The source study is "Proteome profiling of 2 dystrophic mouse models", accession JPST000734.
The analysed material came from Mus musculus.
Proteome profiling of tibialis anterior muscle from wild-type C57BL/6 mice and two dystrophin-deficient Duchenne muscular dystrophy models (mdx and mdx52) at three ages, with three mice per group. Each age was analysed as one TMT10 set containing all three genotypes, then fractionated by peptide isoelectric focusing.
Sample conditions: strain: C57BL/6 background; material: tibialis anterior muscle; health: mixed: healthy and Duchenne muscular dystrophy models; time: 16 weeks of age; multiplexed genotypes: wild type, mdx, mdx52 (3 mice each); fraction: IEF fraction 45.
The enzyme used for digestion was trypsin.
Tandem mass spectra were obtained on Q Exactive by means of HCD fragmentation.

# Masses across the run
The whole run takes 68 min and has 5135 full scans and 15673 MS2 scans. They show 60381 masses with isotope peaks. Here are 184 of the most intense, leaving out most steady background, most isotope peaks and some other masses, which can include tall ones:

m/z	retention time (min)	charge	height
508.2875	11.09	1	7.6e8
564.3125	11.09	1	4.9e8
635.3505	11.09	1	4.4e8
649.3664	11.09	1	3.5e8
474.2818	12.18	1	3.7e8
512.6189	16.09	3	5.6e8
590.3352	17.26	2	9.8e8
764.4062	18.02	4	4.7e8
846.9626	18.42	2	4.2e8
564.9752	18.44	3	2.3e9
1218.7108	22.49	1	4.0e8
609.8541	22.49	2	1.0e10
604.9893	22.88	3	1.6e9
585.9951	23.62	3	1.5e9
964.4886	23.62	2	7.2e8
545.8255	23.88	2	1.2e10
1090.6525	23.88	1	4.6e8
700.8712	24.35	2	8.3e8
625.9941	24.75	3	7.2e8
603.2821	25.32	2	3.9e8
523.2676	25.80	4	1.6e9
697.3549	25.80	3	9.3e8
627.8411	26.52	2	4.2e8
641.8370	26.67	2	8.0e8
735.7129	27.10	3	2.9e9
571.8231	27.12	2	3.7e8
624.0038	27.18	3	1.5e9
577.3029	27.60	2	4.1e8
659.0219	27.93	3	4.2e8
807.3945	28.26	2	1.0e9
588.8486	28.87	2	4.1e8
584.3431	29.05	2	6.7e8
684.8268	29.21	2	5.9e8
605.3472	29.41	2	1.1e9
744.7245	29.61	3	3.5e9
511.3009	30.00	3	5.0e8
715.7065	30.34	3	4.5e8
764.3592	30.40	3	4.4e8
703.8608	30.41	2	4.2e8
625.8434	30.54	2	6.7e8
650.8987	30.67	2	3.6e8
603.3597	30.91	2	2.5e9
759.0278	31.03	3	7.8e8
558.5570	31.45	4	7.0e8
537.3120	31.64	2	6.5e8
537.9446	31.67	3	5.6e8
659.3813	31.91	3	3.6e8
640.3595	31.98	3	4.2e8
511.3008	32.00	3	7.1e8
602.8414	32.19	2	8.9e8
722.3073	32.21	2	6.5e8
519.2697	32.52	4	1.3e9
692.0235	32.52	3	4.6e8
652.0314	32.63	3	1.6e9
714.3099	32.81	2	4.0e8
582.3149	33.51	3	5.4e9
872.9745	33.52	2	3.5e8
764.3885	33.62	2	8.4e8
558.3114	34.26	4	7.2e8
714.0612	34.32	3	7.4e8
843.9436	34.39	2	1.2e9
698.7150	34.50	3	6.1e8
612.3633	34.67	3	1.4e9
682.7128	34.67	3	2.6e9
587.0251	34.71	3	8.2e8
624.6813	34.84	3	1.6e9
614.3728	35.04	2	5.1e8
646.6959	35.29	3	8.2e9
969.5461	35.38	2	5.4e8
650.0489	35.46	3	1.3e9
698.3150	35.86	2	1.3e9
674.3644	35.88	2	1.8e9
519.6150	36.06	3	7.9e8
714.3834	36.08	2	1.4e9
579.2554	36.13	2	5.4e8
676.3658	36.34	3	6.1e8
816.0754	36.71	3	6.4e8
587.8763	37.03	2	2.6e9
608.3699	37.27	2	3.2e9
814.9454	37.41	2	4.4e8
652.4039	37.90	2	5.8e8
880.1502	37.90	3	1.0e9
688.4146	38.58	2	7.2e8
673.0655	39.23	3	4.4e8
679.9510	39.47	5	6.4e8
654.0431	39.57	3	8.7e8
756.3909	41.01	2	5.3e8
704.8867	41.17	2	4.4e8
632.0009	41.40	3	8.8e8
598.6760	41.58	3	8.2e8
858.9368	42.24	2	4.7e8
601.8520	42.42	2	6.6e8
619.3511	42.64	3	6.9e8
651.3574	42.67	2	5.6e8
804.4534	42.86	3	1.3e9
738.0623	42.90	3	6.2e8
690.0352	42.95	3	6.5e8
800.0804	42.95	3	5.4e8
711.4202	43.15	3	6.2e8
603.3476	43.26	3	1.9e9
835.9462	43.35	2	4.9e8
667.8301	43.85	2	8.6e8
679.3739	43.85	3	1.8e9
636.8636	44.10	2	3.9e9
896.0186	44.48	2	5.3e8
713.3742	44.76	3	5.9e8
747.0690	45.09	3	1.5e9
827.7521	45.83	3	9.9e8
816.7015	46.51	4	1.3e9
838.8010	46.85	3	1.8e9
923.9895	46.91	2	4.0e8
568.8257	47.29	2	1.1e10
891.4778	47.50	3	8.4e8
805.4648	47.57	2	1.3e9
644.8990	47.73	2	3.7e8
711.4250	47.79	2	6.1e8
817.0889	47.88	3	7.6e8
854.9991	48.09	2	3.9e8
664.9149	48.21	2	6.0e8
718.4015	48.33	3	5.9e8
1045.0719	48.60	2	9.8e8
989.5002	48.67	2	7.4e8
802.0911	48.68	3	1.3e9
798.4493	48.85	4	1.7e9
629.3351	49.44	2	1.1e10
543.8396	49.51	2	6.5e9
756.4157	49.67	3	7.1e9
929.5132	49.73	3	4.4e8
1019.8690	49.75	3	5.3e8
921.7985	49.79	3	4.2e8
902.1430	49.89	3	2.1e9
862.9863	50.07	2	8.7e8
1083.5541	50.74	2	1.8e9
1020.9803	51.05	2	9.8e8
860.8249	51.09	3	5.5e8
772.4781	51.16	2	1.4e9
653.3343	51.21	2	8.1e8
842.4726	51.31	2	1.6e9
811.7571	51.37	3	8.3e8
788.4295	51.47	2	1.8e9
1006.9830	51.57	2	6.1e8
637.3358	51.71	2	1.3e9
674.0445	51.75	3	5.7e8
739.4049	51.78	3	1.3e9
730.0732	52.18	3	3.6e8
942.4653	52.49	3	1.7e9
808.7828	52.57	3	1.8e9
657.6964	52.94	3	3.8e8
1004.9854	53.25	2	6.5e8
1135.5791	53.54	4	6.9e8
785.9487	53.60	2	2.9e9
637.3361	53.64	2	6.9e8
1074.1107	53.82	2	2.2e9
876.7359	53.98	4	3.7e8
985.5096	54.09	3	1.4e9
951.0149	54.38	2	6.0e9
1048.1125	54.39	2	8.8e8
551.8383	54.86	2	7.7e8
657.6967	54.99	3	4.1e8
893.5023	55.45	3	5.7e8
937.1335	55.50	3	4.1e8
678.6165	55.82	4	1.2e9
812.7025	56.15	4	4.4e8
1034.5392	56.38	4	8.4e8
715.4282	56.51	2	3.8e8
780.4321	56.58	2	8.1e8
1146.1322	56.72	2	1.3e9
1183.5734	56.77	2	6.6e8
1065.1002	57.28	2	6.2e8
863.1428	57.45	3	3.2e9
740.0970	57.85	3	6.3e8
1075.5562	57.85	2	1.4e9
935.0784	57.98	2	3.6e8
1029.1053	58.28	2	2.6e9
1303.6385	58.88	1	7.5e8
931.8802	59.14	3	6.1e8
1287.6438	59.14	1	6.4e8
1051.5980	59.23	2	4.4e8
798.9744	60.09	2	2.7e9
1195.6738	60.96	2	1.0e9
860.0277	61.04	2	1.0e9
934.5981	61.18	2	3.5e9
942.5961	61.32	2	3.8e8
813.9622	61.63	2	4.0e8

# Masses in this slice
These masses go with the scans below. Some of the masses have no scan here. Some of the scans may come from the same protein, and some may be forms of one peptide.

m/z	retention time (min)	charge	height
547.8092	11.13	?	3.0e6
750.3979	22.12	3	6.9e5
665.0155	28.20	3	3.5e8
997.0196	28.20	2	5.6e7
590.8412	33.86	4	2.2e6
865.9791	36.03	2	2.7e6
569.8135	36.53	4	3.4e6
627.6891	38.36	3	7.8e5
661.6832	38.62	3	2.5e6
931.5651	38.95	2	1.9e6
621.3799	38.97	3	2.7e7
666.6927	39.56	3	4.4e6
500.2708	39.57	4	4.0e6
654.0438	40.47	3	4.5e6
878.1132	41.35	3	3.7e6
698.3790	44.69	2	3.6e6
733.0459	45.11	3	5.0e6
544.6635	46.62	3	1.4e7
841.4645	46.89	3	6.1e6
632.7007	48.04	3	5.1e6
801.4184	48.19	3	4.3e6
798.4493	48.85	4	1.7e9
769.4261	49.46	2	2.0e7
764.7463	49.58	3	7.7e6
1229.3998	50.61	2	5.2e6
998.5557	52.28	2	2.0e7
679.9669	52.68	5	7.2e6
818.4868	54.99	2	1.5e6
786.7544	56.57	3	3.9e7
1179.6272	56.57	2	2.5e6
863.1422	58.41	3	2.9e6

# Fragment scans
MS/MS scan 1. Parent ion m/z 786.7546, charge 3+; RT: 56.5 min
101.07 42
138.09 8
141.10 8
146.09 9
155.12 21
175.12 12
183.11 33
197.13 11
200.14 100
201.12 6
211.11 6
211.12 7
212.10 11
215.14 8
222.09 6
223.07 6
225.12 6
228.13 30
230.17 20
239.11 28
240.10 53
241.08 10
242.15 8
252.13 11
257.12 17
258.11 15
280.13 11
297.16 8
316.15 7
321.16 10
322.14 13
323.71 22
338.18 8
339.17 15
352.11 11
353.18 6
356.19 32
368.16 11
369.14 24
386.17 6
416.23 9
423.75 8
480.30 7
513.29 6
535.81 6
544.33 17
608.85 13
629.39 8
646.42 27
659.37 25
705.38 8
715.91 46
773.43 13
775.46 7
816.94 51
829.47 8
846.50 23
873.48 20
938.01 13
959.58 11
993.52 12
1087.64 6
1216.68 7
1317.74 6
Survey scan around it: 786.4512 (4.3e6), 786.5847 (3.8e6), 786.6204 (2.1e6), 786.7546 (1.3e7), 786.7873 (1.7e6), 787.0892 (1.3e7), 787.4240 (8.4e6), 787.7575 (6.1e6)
Likeliest peptide: NLQQEISDLTEQIAEGGK(tmt)R - secure, 99%
Annotation: 101.07 imm. Q | 175.12 y1 | 183.11 int(IS-H2O) | 197.13 int(LT-H2O) | 200.14 a2 | 201.12 int(IS) | 211.11 b2-NH3 | 215.14 int(LT) | 228.13 b2 | 230.17 cleaved tag | 240.10 int(QE-H2O) | 242.15 int(LQ) | 257.12 int(QQ) | 258.11 int(QE) | 316.15 int(ISD) | 323.71 y4++ | 338.18 b3-H2O | 339.17 b3-NH3 | 356.19 b3 | 368.16 int(QQE-H2O) | 386.17 int(QQE) | 423.75 y6++ | 480.30 y7++ | 535.81 y8-NH3++ | 544.33 y8++ | 608.85 y9++ | 629.39 y4-NH3 | 646.42 y4 | 659.37 y10++ | 715.91 y11++ | 773.43 y12++ | 775.46 y5 | 816.94 y13++ | 829.47 y6-NH3 | 846.50 y6 | 873.48 y14++ | 938.01 y15++ | 959.58 y7 | 993.52 y16-NH3++ | 1087.64 y8 | 1216.68 y9 | 1317.74 y10

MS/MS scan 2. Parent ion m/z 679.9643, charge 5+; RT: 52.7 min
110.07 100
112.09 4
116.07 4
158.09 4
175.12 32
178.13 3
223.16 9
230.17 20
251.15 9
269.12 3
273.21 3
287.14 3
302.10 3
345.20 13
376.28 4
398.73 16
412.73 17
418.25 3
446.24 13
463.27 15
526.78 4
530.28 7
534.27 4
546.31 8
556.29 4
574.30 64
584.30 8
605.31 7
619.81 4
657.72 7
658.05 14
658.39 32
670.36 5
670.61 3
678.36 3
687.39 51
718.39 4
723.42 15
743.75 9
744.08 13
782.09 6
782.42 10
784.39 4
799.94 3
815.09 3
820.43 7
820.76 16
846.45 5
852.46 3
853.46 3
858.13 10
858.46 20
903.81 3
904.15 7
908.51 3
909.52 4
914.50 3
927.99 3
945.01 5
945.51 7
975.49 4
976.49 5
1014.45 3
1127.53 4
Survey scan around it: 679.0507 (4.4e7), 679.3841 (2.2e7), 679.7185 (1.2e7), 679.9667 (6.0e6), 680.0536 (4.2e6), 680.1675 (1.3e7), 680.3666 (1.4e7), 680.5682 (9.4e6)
Likeliest peptide: (tmt)-DTQLHLDDALRGQE(me)DLK(tmt)EQLAMVER - favoured, 75%; alternatively (tmt)-DTQLHLDDALRGQED(me)LK(tmt)EQLAMVER - outside chance, 15%; alternatively another sequence or form - outside chance, 10%
These differ only in where the modification sits.
Annotation (best match): 110.07 imm. H | 112.09 imm. R-NH3 | 158.09 y1-NH3 | 175.12 y1 | 223.16 int(LH-CO) | 230.17 cleaved tag | 251.15 int(LH) | 287.14 y2-NH3 | 302.10 int(DDA) | 345.20 b1 | 412.73 b5++ | 418.25 a2 | 446.24 b2 | 526.78 b7++ | 534.27 y4 | 546.31 a3 | 556.29 b3-H2O | 574.30 b3 | 584.30 b8++ | 605.31 y5 | 619.81 b9++ | 670.36 b4-NH3 | 687.39 b4 | 718.39 y6 | 723.42 y10++ | 743.75 y17+++ | 744.08 y17+++ M+1 | 782.09 y18+++ | 782.42 y18+++ M+1 | 820.43 y19+++ | 820.76 y19+++ M+1 | 846.45 y7 | 852.46 y12++ | 858.13 y20+++ | 858.46 y20+++ M+1 | 903.81 y21+++ | 904.15 y21+++ M+1 | 945.01 y14++ | 945.51 y14++ M+1 | 975.49 y8 | 976.49 y8 M+1

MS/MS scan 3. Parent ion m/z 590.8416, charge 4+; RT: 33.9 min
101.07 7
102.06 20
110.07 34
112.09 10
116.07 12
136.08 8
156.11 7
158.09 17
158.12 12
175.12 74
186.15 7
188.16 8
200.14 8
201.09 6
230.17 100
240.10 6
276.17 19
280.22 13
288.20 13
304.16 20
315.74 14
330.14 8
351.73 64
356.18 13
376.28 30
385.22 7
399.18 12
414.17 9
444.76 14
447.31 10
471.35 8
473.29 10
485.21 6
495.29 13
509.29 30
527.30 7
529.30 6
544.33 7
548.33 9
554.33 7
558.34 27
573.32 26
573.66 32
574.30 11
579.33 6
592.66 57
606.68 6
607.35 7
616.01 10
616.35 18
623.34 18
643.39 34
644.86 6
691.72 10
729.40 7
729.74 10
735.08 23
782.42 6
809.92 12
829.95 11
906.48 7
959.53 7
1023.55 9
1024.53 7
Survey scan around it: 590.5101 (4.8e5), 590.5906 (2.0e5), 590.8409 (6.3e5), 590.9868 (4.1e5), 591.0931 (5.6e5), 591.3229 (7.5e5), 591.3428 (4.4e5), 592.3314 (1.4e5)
Likeliest peptide: (tmt)-K(tmt)DGEEIDK(tmt)N(deam)QINIR - secure, 98%
Annotation: 101.07 imm. Q | 102.06 imm. E | 112.09 imm. R-NH3 | 158.09 y1-NH3 | 175.12 y1 | 230.17 cleaved tag | 288.20 y2 | 351.73 b2++ | 385.22 y3-NH3 | 444.76 b4++ | 509.29 b5++ | 558.34 y7++ | 573.32 b9+++ | 573.66 b9+++ M+1 | 616.01 b10+++ | 616.35 b10+++ M+1 | 623.34 b7++ | 643.39 y5 | 691.72 b12+++ | 829.95 y12++

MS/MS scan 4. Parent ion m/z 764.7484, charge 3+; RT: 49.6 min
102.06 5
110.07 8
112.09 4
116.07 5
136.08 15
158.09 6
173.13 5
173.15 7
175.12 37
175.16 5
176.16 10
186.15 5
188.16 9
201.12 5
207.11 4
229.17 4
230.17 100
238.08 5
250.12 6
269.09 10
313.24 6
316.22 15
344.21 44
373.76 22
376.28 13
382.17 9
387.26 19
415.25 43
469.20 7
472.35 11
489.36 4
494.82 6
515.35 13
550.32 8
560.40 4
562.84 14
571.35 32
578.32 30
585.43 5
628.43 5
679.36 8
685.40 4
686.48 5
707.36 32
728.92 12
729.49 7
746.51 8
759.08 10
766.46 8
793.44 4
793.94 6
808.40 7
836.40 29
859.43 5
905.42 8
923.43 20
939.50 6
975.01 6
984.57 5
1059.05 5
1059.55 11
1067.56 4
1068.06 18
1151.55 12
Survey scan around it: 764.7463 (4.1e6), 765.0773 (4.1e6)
Likeliest peptide: (tmt)-NAYEESLDH(ox)LETLK(tmt)R - probable, 90%
Annotation: 102.06 imm. E | 110.07 imm. H | 112.09 imm. R-NH3 | 136.08 imm. Y | 158.09 y1-NH3 | 173.13 int(SL-CO) | 175.12 y1 | 201.12 int(SL) | 230.17 cleaved tag | 269.09 int(DH(ox)) | 316.22 a1 | 344.21 b1 | 373.76 y4++ | 382.17 int(LDH(ox)) | 387.26 a2 | 415.25 b2 | 469.20 int(SLDH(ox)) | 494.82 y6++ | 515.35 y2-NH3 | 550.32 a3 | 562.84 y7-NH3++ | 571.35 y7++ | 578.32 b3 | 628.43 y3-NH3 | 679.36 a4 | 685.40 y9++ | 707.36 b4 | 728.92 y10++ | 729.49 y4-NH3 | 746.51 y4 | 759.08 parent-NH3+++ | 793.44 y11++ | 793.94 y11++ M+1 | 808.40 a5 | 836.40 b5 | 905.42 b6-H2O | 923.43 b6 | 939.50 y13++ | 975.01 y14++ | 1151.55 b8

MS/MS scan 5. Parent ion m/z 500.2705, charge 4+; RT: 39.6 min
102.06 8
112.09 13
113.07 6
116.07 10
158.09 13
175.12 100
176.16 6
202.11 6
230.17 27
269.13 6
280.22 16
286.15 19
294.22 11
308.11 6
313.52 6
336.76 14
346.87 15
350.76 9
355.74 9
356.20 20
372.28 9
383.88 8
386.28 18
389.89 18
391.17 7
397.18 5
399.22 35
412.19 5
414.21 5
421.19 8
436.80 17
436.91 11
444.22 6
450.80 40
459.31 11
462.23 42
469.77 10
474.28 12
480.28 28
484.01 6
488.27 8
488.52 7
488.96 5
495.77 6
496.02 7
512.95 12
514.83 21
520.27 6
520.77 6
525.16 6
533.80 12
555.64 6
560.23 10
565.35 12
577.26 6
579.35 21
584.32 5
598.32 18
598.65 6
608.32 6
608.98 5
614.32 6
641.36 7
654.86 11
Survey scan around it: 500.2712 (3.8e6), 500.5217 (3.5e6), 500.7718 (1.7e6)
Likeliest peptide: (tmt)-K(tmt)IAEQELLDASER with a calcium ion in place of two protons (+37.947 Da); the site is not settled - probable, 90%
Annotation: 102.06 imm. E | 112.09 imm. R-NH3 | 158.09 y1-NH3 | 175.12 y1 | 230.17 cleaved tag | 286.15 y2-H2O | 294.22 b1++ | 308.11 y5++ | 350.76 b2++ | 386.28 b3++ | 412.19 y7-H2O++ | 421.19 y7++ | 444.22 y4-H2O | 450.80 b4++ | 462.23 y4 | 495.77 parent-H2O++++ | 496.02 parent-NH3++++ | 514.83 b5++ | 579.35 b6++

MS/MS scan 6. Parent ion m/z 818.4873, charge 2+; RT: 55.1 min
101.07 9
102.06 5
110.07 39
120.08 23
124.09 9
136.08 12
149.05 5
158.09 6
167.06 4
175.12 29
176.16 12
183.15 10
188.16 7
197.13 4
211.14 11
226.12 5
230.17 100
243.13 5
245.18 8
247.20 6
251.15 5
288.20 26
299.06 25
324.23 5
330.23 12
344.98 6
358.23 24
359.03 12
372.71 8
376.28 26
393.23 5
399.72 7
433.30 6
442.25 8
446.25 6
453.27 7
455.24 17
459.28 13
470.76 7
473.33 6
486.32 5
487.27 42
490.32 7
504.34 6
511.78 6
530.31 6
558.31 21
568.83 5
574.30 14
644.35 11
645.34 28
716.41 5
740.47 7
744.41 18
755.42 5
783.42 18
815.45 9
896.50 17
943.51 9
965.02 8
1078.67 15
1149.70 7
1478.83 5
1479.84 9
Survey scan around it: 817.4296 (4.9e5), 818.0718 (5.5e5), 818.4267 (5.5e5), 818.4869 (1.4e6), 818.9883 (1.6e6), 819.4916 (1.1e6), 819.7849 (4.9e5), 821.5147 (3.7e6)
Likeliest peptide: (tmt)-QEAPGALPLLEIR - secure, 99%
Annotation: 101.07 imm. Q | 102.06 imm. E | 158.09 y1-NH3 | 175.12 y1 | 226.12 int(APG) | 230.17 cleaved tag | 288.20 y2 | 324.23 int(LPL) | 330.23 a1 | 358.23 b1 | 453.27 int(PLLE) | 459.28 a2 | 487.27 b2 | 530.31 a3 | 558.31 b3 | 740.47 y6 | 755.42 a6 | 783.42 b6 | 896.50 b7 | 1078.67 y10 | 1149.70 y11

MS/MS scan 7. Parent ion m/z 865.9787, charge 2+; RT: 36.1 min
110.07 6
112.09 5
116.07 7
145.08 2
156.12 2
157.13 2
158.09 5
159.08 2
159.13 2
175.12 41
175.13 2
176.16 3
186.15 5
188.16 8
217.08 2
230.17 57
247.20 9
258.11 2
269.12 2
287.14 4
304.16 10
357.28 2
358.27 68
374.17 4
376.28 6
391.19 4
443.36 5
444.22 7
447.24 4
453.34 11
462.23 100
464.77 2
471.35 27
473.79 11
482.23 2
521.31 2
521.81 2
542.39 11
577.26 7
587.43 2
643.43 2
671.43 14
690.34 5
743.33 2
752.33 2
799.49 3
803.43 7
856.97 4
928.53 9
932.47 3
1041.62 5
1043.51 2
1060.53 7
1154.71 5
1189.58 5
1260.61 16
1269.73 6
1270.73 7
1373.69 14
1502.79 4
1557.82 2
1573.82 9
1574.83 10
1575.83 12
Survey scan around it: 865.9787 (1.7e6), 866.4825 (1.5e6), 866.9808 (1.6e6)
Likeliest peptide: (tmt)-KIAEQELLDASER - favoured, 80%; alternatively K(tmt)IAEQELLDASER - outside chance, 20%
These differ only in where the modification sits.
Annotation (best match): 112.09 imm. R-NH3 | 158.09 y1-NH3 | 159.08 int(AS) | 175.12 y1 | 217.08 int(SE) | 230.17 cleaved tag | 258.11 int(EQ) | 287.14 y2-NH3 | 304.16 y2 | 358.27 b1 | 374.17 y3-NH3 | 391.19 y3 | 443.36 a2 | 444.22 y4-H2O | 453.34 b2-H2O | 462.23 y4 | 464.77 b6++ | 471.35 b2 | 521.31 b7++ | 521.81 b7++ M+1 | 542.39 b3 | 577.26 y5 | 643.43 a4 | 671.43 b4 | 690.34 y6 | 799.49 b5 | 803.43 y7 | 856.97 parent-H2O++ | 928.53 b6 | 932.47 y8 | 1041.62 b7 | 1043.51 y9-NH3 | 1060.53 y9 | 1154.71 b8 | 1189.58 y10 | 1260.61 y11 | 1269.73 b9 | 1270.73 b9 M+1 | 1373.69 y12

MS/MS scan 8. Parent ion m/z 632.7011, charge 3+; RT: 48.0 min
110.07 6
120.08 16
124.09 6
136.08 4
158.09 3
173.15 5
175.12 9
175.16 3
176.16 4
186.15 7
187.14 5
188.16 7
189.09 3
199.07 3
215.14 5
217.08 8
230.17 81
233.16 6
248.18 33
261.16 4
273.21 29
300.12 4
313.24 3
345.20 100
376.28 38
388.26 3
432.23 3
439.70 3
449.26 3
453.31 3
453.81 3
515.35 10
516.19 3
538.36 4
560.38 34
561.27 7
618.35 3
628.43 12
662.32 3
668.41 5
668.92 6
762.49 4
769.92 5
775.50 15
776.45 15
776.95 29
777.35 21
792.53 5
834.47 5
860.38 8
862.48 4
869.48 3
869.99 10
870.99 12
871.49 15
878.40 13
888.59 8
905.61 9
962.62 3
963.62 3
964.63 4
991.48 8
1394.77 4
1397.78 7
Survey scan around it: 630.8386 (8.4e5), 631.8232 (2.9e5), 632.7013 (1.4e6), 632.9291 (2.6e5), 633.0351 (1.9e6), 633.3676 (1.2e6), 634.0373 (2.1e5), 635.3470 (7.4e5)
Likeliest peptide: (tmt)-N(deam)SETDTIIFIRK(tmt) - secure, 99%
Annotation: 120.08 imm. F | 187.14 int(TI-CO) | 189.09 int(SE-CO) | 199.07 int(SE-H2O) | 215.14 int(TI) | 217.08 int(SE) | 230.17 cleaved tag | 233.16 int(IF-CO) | 261.16 int(IF) | 345.20 b1 | 376.28 y1 | 388.26 y4-NH3++ | 432.23 b2 | 453.31 y5++ | 453.81 y5++ M+1 | 515.35 y2-NH3 | 560.38 y7++ | 561.27 b3 | 628.43 y3-NH3 | 662.32 b4 | 668.41 y9++ | 668.92 y9++ M+1 | 775.50 y4-NH3 | 776.45 y11++ | 777.35 b5 | 792.53 y4 | 860.38 b6-H2O | 878.40 b6 | 888.59 y5-NH3 | 905.61 y5 | 991.48 b7

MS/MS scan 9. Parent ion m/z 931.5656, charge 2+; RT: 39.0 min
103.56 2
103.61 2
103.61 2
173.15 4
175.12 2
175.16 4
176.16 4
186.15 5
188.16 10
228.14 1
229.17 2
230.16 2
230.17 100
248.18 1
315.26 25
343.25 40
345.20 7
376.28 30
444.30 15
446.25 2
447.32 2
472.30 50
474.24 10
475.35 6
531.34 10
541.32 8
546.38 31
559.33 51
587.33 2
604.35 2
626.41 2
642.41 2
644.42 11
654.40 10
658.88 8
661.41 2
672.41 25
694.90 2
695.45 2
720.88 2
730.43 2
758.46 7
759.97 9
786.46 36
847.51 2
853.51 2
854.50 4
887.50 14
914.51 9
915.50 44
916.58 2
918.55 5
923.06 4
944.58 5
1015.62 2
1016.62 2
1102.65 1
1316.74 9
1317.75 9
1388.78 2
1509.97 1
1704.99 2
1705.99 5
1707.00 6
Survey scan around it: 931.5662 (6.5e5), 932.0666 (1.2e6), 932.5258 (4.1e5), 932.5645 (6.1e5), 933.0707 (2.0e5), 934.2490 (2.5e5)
Likeliest peptide: (tmt)-DELK(tmt)ASVDAVK(tmt) - secure, 99%
Annotation: 230.17 cleaved tag | 345.20 b1 | 376.28 y1 | 446.25 a2 | 474.24 b2 | 475.35 y2 | 546.38 y3 | 559.33 a3 | 587.33 b3 | 658.88 b8++ | 661.41 y4 | 847.51 y6 | 918.55 y7 | 923.06 parent-NH3++ | 944.58 b4 | 1015.62 b5 | 1016.62 b5 M+1 | 1102.65 b6 | 1316.74 b8 | 1317.75 b8 M+1

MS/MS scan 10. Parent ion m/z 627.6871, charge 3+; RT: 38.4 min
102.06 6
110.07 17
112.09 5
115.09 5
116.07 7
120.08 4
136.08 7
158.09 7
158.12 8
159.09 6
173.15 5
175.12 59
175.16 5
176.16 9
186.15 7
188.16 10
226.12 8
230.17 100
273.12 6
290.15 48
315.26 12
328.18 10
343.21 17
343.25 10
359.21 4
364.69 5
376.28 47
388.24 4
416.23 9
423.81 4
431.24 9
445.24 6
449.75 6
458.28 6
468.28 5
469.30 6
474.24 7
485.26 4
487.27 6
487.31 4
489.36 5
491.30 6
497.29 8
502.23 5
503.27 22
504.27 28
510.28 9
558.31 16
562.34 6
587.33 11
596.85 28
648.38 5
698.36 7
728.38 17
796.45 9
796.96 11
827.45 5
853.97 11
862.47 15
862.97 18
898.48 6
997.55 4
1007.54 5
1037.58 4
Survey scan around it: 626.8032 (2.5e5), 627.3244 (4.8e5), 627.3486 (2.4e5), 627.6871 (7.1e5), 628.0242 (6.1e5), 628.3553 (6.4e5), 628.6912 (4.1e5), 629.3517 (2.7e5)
Likeliest peptide: (tmt)-GESPQVAVIIRPDDR - secure, 99%
Annotation: 102.06 imm. E | 112.09 imm. R-NH3 | 158.09 y1-NH3 | 175.12 y1 | 230.17 cleaved tag | 273.12 y2-NH3 | 290.15 y2 | 388.24 a2 | 416.23 b2 | 485.26 b3-H2O | 502.23 y4 | 503.27 b3 | 728.38 b5 | 796.45 b13++ | 796.96 b13++ M+1 | 827.45 b6 | 853.97 b14++ | 898.48 b7 | 997.55 b8 | 1037.58 y9-NH3

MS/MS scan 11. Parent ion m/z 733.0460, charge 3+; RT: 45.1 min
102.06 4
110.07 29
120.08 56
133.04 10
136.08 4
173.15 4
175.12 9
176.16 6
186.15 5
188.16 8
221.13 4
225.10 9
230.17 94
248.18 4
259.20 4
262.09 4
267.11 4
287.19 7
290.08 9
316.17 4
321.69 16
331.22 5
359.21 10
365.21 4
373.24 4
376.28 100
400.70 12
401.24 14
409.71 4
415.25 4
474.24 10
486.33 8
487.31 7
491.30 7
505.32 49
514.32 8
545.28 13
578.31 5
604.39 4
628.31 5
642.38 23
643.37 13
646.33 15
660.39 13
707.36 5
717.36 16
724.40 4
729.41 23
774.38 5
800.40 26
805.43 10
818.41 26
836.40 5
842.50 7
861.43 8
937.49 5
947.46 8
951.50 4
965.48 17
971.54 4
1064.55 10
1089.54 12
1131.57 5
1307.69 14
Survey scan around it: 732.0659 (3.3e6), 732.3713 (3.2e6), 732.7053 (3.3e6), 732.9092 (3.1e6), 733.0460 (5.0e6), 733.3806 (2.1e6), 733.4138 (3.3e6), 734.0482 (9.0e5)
Likeliest peptide: (tmt)-QK(tmt)EM(ox)DEAATAEERGR as its M+2 isotope - favoured, 75%; alternatively another sequence or form - outside chance, 25%
Annotation: 102.06 imm. E | 175.12 y1 | 230.17 cleaved tag | 400.70 y7-H2O++ | 409.71 y7++ | 628.31 y5-H2O | 646.33 y5 | 717.36 y6 | 800.40 y7-H2O | 818.41 y7

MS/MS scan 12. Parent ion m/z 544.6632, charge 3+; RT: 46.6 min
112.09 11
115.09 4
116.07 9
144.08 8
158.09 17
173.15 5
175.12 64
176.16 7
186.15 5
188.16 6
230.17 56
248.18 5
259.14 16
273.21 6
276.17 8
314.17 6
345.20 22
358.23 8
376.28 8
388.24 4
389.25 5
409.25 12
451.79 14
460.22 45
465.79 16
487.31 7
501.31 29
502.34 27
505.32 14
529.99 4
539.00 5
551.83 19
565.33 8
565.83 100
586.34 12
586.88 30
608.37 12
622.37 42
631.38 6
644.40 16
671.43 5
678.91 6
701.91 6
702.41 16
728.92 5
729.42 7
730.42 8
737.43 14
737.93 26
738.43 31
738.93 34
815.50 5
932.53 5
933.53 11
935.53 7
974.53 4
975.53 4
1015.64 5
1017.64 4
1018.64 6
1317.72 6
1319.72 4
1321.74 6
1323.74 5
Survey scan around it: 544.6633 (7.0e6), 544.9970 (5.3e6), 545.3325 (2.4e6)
Likeliest peptide: (tmt)-DDK(tmt)LAQ(deam)LITR - secure, 99%
Annotation: 112.09 imm. R-NH3 | 158.09 y1-NH3 | 175.12 y1 | 230.17 cleaved tag | 259.14 y2-NH3 | 276.17 y2 | 314.17 int(LAQ(deam)) | 345.20 b1 | 389.25 y3 | 409.25 b3++ | 460.22 b2 | 465.79 b4++ | 501.31 b5++ | 502.34 y4 | 565.83 b6++ | 586.88 y8++ | 622.37 b7++ | 631.38 y5 | 644.40 y9++ | 671.43 int(K(tmt)LAQ(deam)) | 678.91 b8++ | 702.41 y6 | 815.50 y7

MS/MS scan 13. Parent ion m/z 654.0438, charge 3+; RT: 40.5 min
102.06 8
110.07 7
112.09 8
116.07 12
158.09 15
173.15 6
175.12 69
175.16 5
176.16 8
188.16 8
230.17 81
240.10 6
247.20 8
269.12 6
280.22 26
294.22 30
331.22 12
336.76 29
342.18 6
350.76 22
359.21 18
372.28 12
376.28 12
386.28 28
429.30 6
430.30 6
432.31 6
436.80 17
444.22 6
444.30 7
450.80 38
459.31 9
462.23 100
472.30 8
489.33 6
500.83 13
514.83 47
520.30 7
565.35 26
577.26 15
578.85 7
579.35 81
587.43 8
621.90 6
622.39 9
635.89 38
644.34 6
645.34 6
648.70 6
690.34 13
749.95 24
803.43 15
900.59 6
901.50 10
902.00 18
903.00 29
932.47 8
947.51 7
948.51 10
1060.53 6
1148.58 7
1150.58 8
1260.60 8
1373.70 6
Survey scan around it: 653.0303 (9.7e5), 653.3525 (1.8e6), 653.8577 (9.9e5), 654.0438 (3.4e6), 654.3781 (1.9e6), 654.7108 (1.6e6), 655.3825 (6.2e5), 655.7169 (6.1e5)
Relative to scan 5, this peptide measures about 37.94 Da lighter. The peaks in common include scan 5's b1++, b2++, b3++, b4++, b5++, b6++, y1 and y4.
Likeliest peptide: (tmt)-K(tmt)IAEQELLDASER - secure, 99%
Annotation: 102.06 imm. E | 112.09 imm. R-NH3 | 158.09 y1-NH3 | 175.12 y1 | 230.17 cleaved tag | 294.22 b1++ | 350.76 b2++ | 386.28 b3++ | 444.22 y4-H2O | 450.80 b4++ | 462.23 y4 | 514.83 b5++ | 577.26 y5 | 579.35 b6++ | 587.43 b1 | 635.89 b7++ | 690.34 y6 | 749.95 b9++ | 803.43 y7 | 900.59 b4 | 932.47 y8 | 1060.53 y9 | 1260.60 y11 | 1373.70 y12

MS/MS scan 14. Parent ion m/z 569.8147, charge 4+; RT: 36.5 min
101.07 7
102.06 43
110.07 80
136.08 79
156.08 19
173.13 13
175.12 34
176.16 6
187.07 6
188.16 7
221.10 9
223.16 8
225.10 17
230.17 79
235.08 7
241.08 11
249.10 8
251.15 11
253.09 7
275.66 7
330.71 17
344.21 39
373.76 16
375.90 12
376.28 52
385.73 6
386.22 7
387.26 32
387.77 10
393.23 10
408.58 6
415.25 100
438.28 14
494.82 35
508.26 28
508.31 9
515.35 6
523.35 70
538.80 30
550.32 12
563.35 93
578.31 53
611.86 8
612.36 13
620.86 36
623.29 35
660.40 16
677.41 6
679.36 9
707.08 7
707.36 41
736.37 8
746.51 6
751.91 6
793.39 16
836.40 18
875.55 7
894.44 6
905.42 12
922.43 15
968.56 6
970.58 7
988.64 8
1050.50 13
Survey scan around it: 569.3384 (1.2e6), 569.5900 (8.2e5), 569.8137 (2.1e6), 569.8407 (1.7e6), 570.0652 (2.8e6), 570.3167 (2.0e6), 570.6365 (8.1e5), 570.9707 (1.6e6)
Compared with scan 4, the neutral mass is about 15.99 Da lighter. Shared peaks include that scan's b2, b3, b4, b5, y1, y4, y4++ and y6++. Shifted by that mass, divided by the ion's charge: that scan's y7++ to 563.35, y9++ to 677.41.
Likeliest peptide: (tmt)-NAYEESLDHLETLK(tmt)R - secure, 99%
Annotation: 102.06 imm. E | 110.07 imm. H | 136.08 imm. Y | 175.12 y1 | 223.16 int(HL-CO) | 225.10 int(DH-CO) | 230.17 cleaved tag | 251.15 int(HL) | 253.09 int(DH) | 344.21 b1 | 373.76 y4++ | 375.90 y7+++ | 387.26 a2 | 415.25 b2 | 438.28 y5++ | 494.82 y6++ | 515.35 y2-NH3 | 550.32 a3 | 563.35 y7++ | 578.31 b3 | 611.86 y8-H2O++ | 612.36 y8-NH3++ | 620.86 y8++ | 677.41 y9++ | 679.36 a4 | 707.36 b4 | 746.51 y4 | 836.40 b5 | 875.55 y5 | 905.42 b6-H2O | 988.64 y6

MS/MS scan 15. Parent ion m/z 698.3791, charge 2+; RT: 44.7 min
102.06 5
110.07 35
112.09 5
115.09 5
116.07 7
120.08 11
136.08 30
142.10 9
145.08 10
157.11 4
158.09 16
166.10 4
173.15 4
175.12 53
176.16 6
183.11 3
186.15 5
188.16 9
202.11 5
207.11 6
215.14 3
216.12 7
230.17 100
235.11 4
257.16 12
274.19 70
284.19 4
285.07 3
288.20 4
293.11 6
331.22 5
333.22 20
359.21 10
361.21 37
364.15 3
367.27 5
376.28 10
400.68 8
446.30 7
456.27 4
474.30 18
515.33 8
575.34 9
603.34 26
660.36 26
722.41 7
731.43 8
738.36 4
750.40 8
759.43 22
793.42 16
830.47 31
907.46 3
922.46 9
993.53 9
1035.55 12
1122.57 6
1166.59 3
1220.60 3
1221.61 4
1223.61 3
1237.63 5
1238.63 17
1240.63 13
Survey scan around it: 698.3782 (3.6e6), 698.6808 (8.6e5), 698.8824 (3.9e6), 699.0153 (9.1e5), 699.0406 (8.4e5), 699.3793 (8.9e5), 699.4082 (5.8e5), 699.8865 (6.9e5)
Likeliest peptide: (tmt)-MIEGVAYEVR - secure, 99%
Annotation: 102.06 imm. E | 112.09 imm. R-NH3 | 136.08 imm. Y | 157.11 y1-H2O | 158.09 y1-NH3 | 175.12 y1 | 207.11 int(AY-CO) | 230.17 cleaved tag | 235.11 int(AY) | 257.16 y2-NH3 | 274.19 y2 | 293.11 int(YE) | 333.22 a1 | 361.21 b1 | 364.15 int(AYE) | 446.30 a2 | 474.30 b2 | 575.34 a3 | 603.34 b3 | 660.36 b4 | 731.43 a5 | 759.43 b5 | 793.42 y7 | 830.47 b6 | 922.46 y8 | 993.53 b7 | 1035.55 y9 | 1122.57 b8

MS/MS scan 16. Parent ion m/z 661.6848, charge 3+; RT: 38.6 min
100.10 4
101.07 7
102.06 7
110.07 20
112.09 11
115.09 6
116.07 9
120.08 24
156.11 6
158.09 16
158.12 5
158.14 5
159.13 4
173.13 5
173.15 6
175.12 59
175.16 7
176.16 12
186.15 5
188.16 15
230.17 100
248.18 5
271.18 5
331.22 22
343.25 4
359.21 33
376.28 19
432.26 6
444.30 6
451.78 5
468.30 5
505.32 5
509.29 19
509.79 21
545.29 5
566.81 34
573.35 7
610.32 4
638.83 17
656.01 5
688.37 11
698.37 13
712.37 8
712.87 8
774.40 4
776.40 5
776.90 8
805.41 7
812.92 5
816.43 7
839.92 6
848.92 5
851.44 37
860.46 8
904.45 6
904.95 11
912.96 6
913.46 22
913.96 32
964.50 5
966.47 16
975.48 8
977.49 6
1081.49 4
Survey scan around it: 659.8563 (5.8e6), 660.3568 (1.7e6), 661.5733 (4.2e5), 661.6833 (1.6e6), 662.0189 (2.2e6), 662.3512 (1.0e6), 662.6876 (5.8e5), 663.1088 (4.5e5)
Likeliest peptide: (tmt)-EWK(tmt)DDSGFQGSLR - secure, 99%
Annotation: 101.07 imm. Q | 102.06 imm. E | 112.09 imm. R-NH3 | 120.08 imm. F | 158.09 y1-NH3 | 175.12 y1 | 230.17 cleaved tag | 271.18 y2-NH3 | 331.22 a1 | 359.21 b1 | 432.26 y4 | 451.78 b3++ | 509.29 b4++ | 509.79 b4++ M+1 | 545.29 b2 | 566.81 b5++ | 610.32 b6++ | 638.83 b7++ | 656.01 parent-NH3+++ | 712.37 b8++ | 712.87 b8++ M+1 | 774.40 int(WK(tmt)DD) | 776.40 b9++ | 776.90 b9++ M+1 | 812.92 y12++ | 839.92 b11-NH3++ | 851.44 y8 | 966.47 y9 | 1081.49 y10

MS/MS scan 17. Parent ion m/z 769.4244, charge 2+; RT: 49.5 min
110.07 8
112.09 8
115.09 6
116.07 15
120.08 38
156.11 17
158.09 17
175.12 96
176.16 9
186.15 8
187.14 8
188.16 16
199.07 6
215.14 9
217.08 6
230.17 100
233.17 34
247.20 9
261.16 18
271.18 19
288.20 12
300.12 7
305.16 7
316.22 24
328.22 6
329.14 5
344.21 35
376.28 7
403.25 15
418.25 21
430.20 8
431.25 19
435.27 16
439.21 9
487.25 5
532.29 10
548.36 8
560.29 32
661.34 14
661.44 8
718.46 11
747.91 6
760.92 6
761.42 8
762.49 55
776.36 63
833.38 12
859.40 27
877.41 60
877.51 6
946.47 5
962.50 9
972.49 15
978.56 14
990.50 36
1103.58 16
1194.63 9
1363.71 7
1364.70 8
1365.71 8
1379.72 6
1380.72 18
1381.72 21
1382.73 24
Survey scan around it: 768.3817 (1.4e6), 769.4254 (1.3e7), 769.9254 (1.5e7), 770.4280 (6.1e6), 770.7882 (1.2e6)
Likeliest peptide: (tmt)-NSETDTIIFIR - secure, 99%
Annotation: 112.09 imm. R-NH3 | 120.08 imm. F | 158.09 y1-NH3 | 175.12 y1 | 187.14 int(TI-CO) | 199.07 int(SE-H2O) | 215.14 int(TI) | 217.08 int(SE) | 230.17 cleaved tag | 233.17 int(IF-CO) | 261.16 int(IF) | 271.18 y2-NH3 | 288.20 y2 | 316.22 a1 | 328.22 int(TII) | 344.21 b1 | 403.25 a2 | 418.25 y3-NH3 | 431.25 b2 | 435.27 y3 | 532.29 a3 | 548.36 y4 | 560.29 b3 | 661.34 b4 | 661.44 y5 | 760.92 parent-NH3++ | 761.42 parent-NH3++ M+1 | 762.49 y6 | 776.36 b5 | 859.40 b6-H2O | 877.41 b6 | 877.51 y7 | 962.50 a7 | 972.49 b7-H2O | 978.56 y8 | 990.50 b7 | 1103.58 b8 | 1194.63 y10

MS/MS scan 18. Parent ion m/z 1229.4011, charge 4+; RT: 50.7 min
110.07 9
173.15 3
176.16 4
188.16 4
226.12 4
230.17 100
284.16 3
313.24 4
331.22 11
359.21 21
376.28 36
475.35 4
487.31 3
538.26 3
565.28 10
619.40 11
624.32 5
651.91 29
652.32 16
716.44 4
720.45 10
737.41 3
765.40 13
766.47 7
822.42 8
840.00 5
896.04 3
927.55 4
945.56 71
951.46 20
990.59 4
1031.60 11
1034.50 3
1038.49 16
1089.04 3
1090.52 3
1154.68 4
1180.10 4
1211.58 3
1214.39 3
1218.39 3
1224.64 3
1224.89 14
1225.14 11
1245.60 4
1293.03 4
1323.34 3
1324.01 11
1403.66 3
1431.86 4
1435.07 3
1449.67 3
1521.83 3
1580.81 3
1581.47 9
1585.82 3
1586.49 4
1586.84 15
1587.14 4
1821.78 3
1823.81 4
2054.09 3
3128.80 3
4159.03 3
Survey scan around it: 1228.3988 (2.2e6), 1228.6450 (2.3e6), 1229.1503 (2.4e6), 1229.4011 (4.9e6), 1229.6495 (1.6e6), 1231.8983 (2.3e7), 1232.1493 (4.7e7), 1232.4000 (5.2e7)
Likeliest peptide: (tmt)-EWSLGESPAGGEEQDK(tmt)QNANSQLSTLFVEK(tmt)PQTGSVK(tmt) plus a sodium ion in place of a proton (+21.982 Da), site not determined - uncertain, 40%; alternatively another sequence or form - uncertain, 60%
Annotation: 226.12 int(PQ) | 230.17 cleaved tag | 331.22 a1 | 359.21 b1 | 376.28 y1 | 475.35 y2 | 487.31 int(EK(tmt)) | 619.40 y4 | 651.91 y8++ | 716.44 y9++ | 720.45 y5 | 896.04 y12++ | 927.55 y7-H2O | 945.56 y7 | 1224.89 parent-H2O++++ | 1225.14 parent-NH3++++ | 1324.01 b30+++ | 1403.66 b22-NH3++ | 1431.86 y9 | 1823.81 b15

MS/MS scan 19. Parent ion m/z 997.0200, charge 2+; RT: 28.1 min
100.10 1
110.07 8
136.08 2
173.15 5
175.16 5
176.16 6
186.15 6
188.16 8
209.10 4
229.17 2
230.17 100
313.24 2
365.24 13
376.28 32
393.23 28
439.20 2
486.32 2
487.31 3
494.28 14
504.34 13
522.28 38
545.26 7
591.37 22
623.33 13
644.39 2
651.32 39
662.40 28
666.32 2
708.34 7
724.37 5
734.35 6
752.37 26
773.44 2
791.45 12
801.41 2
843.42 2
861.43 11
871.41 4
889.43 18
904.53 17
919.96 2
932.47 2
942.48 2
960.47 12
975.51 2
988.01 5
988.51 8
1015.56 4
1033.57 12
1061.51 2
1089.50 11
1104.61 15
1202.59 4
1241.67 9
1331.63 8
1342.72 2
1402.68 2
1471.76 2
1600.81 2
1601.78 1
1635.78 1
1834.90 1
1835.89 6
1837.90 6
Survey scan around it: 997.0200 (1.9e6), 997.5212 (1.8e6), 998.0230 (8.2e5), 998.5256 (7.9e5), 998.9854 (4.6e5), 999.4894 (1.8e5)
Likeliest peptide: (tmt)-YEETHAELEASQK(tmt) - secure, 99%
Annotation: 110.07 imm. H | 136.08 imm. Y | 209.10 int(HA) | 230.17 cleaved tag | 365.24 a1 | 376.28 y1 | 393.23 b1 | 439.20 int(ETHA) | 486.32 y2-H2O | 487.31 y2-NH3 | 494.28 a2 | 504.34 y2 | 522.28 b2 | 545.26 b7++ | 591.37 y3 | 623.33 a3 | 644.39 y4-H2O | 651.32 b3 | 662.40 y4 | 666.32 b9++ | 724.37 a4 | 734.35 b4-H2O | 752.37 b4 | 773.44 y5-H2O | 791.45 y5 | 861.43 a5 | 871.41 b5-H2O | 889.43 b5 | 904.53 y6 | 932.47 a6 | 960.47 b6 | 988.01 parent-H2O++ | 988.51 parent-NH3++ | 1015.56 y7-H2O | 1033.57 y7 | 1061.51 a7 | 1089.50 b7 | 1104.61 y8 | 1202.59 b8 | 1241.67 y9 | 1331.63 b9 | 1342.72 y10 | 1402.68 b10 | 1471.76 y11 | 1600.81 y12

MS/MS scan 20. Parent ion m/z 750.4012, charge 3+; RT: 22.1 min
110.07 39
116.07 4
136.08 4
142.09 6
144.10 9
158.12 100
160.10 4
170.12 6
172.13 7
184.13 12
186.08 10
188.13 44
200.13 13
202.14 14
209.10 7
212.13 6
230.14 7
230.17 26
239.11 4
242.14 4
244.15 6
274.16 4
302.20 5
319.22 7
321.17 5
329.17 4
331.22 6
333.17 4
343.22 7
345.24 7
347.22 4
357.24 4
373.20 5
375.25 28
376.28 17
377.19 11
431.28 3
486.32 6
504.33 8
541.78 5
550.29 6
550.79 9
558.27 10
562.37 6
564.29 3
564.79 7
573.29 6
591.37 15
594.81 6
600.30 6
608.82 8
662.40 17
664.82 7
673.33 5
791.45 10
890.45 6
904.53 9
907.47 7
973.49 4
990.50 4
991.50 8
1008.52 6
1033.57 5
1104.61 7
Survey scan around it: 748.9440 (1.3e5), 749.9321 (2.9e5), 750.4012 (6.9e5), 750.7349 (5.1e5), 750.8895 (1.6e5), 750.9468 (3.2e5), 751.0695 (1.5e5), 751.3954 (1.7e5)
Compared with scan 19, this peptide measures about 256.16 Da heavier. Shared peaks include scan 19's y1, y2, y3, y4, y5, y6, y7 and y8. Shifted by that mass, divided by the ion's charge: that scan's b3 to 907.47 (b5 here), b4 to 1008.52 (b6 here), b7++ to 673.33 (b9++ here).
Likeliest peptide: QK(tmt)YEETHAELEASQK(tmt) - secure, 99%
Annotation: 110.07 imm. H | 136.08 imm. Y | 230.17 cleaved tag | 244.15 y2-NH3++ | 376.28 y1 | 486.32 b2 | 504.33 y2 | 564.29 b7-H2O++ | 564.79 b7-NH3++ | 573.29 b7++ | 591.37 y3 | 600.30 b8-NH3++ | 608.82 b8++ | 662.40 y4 | 664.82 b9-NH3++ | 673.33 b9++ | 791.45 y5 | 890.45 b5-NH3 | 904.53 y6 | 907.47 b5 | 990.50 b6-H2O | 991.50 b6-NH3 | 1008.52 b6 | 1033.57 y7 | 1104.61 y8

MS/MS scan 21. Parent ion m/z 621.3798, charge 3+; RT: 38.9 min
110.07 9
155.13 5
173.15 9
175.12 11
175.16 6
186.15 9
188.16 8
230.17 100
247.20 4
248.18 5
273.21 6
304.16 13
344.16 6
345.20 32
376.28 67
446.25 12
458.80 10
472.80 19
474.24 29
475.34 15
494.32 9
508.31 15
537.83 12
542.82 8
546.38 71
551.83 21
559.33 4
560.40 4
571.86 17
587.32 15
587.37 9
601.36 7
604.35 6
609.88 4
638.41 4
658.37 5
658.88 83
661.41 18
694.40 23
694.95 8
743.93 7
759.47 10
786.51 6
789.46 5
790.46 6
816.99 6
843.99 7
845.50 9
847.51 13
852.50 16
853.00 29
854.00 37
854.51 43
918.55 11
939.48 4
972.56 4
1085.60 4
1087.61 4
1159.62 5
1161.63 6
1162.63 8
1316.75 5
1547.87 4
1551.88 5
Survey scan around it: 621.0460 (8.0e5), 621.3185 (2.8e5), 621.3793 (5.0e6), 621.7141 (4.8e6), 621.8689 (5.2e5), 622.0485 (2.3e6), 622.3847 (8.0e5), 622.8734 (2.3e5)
The same neutral mass as scan 9, at another charge and at about the same time. The peaks in common include that scan's b8, b8++, y1, y2, y3, y4, y6 and y7.
Likeliest peptide: (tmt)-DELK(tmt)ASVDAVK(tmt) - secure, 99%
Annotation: 230.17 cleaved tag | 345.20 b1 | 376.28 y1 | 446.25 a2 | 472.80 b4++ | 474.24 b2 | 475.34 y2 | 508.31 b5++ | 542.82 b6-H2O++ | 546.38 y3 | 551.83 b6++ | 559.33 a3 | 587.32 b3 | 601.36 b7++ | 638.41 y8++ | 658.88 b8++ | 661.41 y4 | 694.40 b9++ | 694.95 y9++ | 743.93 b10++ | 759.47 y10++ | 847.51 y6 | 918.55 y7 | 1316.75 b8

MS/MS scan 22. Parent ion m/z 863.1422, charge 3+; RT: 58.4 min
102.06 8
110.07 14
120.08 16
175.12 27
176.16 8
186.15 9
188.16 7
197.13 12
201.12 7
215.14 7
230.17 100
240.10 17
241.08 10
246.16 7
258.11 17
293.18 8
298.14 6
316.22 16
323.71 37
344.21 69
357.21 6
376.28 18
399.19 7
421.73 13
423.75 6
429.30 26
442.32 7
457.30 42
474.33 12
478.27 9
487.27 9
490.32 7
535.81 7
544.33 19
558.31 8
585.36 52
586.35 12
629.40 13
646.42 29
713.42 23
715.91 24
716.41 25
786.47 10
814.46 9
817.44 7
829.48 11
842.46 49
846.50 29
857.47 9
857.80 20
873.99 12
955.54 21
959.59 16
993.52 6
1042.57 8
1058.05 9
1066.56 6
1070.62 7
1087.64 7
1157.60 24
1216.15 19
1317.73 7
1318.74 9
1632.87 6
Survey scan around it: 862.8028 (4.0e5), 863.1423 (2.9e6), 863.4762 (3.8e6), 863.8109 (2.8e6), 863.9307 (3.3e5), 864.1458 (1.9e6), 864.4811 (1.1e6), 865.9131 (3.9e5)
Compared with scan 1, this peptide measures about 229.16 Da heavier. Recurring here: that scan's y4++, y6, y6++, y7, y8, y8++, y10 and y11++. Shifted by that mass: that scan's b2 to 457.30, b3 to 585.36.
Likeliest peptide: (tmt)-NLQQEISDLTEQIAEGGK(tmt)R - secure, 99%
Annotation: 102.06 imm. E | 175.12 y1 | 197.13 int(LT-H2O) | 201.12 int(IS) | 215.14 int(LT) | 230.17 cleaved tag | 240.10 int(QE-H2O) | 258.11 int(QE) | 316.22 a1 | 323.71 y4++ | 344.21 b1 | 423.75 y6++ | 429.30 a2 | 457.30 b2 | 535.81 y8-NH3++ | 544.33 y8++ | 585.36 b3 | 629.40 y4-NH3 | 646.42 y4 | 713.42 b4 | 715.91 y11++ | 716.41 y11++ M+1 | 814.46 a5 | 829.48 y6-NH3 | 842.46 b5 | 846.50 y6 | 857.47 parent-NH3+++ | 857.80 parent-NH3+++ M+1 | 955.54 b6 | 959.59 y7 | 993.52 y16-NH3++ | 1042.57 b7 | 1070.62 y8-NH3 | 1087.64 y8 | 1157.60 b8 | 1317.73 y10 | 1318.74 y10 M+1 | 1632.87 y13

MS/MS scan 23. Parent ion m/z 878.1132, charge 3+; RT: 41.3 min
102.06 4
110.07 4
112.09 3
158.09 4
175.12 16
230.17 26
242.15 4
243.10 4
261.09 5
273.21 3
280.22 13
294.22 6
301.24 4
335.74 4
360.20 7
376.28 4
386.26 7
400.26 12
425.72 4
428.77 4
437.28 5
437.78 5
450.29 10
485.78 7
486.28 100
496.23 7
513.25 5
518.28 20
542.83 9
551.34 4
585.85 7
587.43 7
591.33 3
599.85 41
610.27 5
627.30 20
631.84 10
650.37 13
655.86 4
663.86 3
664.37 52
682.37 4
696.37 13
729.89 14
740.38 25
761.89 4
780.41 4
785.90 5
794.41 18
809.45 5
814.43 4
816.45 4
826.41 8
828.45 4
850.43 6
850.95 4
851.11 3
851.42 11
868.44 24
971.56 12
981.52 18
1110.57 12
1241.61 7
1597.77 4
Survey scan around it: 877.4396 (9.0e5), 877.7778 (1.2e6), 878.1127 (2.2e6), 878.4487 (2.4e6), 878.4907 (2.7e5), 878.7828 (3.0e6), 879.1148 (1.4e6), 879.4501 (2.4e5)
Likeliest peptide: (tmt)-K(tmt)M(ox)EGDLNEMEIQLNHSNR - secure, 99%
Annotation: 102.06 imm. E | 110.07 imm. H | 112.09 imm. R-NH3 | 158.09 y1-NH3 | 175.12 y1 | 230.17 cleaved tag | 294.22 b1++ | 425.72 y7-H2O++ | 496.23 y4-NH3 | 513.25 y4 | 518.28 b5++ | 587.43 b1 | 610.27 y5-NH3 | 627.30 y5 | 631.84 b7++ | 696.37 b8++ | 740.38 y6 | 761.89 b9++ | 826.41 b10++ | 850.43 y7-H2O | 851.42 y7-NH3 | 868.44 y7 | 971.56 b5-CH4SO | 981.52 y8 | 1110.57 y9 | 1241.61 y10 | 1597.77 y13

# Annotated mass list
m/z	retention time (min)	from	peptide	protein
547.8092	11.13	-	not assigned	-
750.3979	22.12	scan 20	QK(tmt)YEETHAELEASQK(tmt)	Myh1 (or a close relative)
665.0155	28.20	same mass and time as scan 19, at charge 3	(tmt)-YEETHAELEASQK(tmt)	Myh1 (or a close relative)
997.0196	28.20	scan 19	(tmt)-YEETHAELEASQK(tmt)	Myh1 (or a close relative)
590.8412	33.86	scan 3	(tmt)-K(tmt)DGEEIDK(tmt)N(deam)QINIR	Mybpc1
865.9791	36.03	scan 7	(tmt)-KIAEQELLDASER (site uncertain)	Myh1 (or a close relative)
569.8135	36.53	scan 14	(tmt)-NAYEESLDHLETLK(tmt)R	Myh1
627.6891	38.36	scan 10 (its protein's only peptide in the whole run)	(tmt)-GESPQVAVIIRPDDR	Eif4g1 (rests on one peptide)
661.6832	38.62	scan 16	(tmt)-EWK(tmt)DDSGFQGSLR	Igfn1
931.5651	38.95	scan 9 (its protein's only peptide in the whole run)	(tmt)-DELK(tmt)ASVDAVK(tmt)	Col6a1 (rests on one peptide)
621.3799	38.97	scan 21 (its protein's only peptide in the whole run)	(tmt)-DELK(tmt)ASVDAVK(tmt)	Col6a1 (rests on one peptide)
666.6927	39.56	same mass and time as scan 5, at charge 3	(tmt)-K(tmt)IAEQELLDASER and a calcium ion in place of two protons (+37.947 Da), position not fixed by the fragments	Myh1 (or a close relative)
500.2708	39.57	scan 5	(tmt)-K(tmt)IAEQELLDASER with a calcium ion in place of two protons (+37.947 Da); the site is not settled	Myh1 (or a close relative)
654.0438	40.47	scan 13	(tmt)-K(tmt)IAEQELLDASER	Myh1 (or a close relative)
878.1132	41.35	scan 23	(tmt)-K(tmt)M(ox)EGDLNEMEIQLNHSNR	Myh1 (or a close relative)
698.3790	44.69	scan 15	(tmt)-MIEGVAYEVR	Mybpc1
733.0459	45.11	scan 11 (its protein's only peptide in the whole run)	(tmt)-QK(tmt)EM(ox)DEAATAEERGR as its M+2 isotope (uncertain)	Eif4g1, if the peptide is right (rests on one peptide)
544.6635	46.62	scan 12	(tmt)-DDK(tmt)LAQ(deam)LITR	Myh1 (or a close relative)
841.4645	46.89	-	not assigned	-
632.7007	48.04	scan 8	(tmt)-N(deam)SETDTIIFIRK(tmt)	Mybpc1
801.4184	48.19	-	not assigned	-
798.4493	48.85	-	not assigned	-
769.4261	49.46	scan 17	(tmt)-NSETDTIIFIR	Mybpc1
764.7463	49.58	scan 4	(tmt)-NAYEESLDH(ox)LETLK(tmt)R	Myh1
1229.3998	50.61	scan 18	(tmt)-EWSLGESPAGGEEQDK(tmt)QNANSQLSTLFVEK(tmt)PQTGSVK(tmt) + a sodium ion in place of a proton (+21.982 Da) (site open) (only a guess)	Mybpc1, if the peptide is right
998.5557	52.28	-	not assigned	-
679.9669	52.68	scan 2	(tmt)-DTQLHLDDALRGQE(me)DLK(tmt)EQLAMVER (site uncertain)	Myh1 (or a close relative)
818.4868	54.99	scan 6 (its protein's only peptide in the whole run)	(tmt)-QEAPGALPLLEIR	Arl11 (rests on one peptide)
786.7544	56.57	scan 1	NLQQEISDLTEQIAEGGK(tmt)R	Myh1 (or a close relative)
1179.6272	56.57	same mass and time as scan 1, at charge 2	NLQQEISDLTEQIAEGGK(tmt)R	Myh1 (or a close relative)
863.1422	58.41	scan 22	(tmt)-NLQQEISDLTEQIAEGGK(tmt)R	Myh1 (or a close relative)

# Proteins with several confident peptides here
- Scans 1, 2, 4, 5, 7, 12, 13, 14, 19, 20, 22 and 23: 8 peptides of Myosin-1 (Myh1, Q5SX40). These scans cover residues 785-794, 1465-1479, 1493-1507, 1511-1529, 1624-1641, 1659-1683 and 1707-1719 of its 1942 residues. 7 of the peptides could also come from a close relative.
- Scans 3, 8, 15 and 17: 4 peptides of Myosin-binding protein C, slow-type (Mybpc1, Q6P6L5). These scans cover residues 685-694 and 858-883 of its 1124 residues. Scan 18 may belong here too.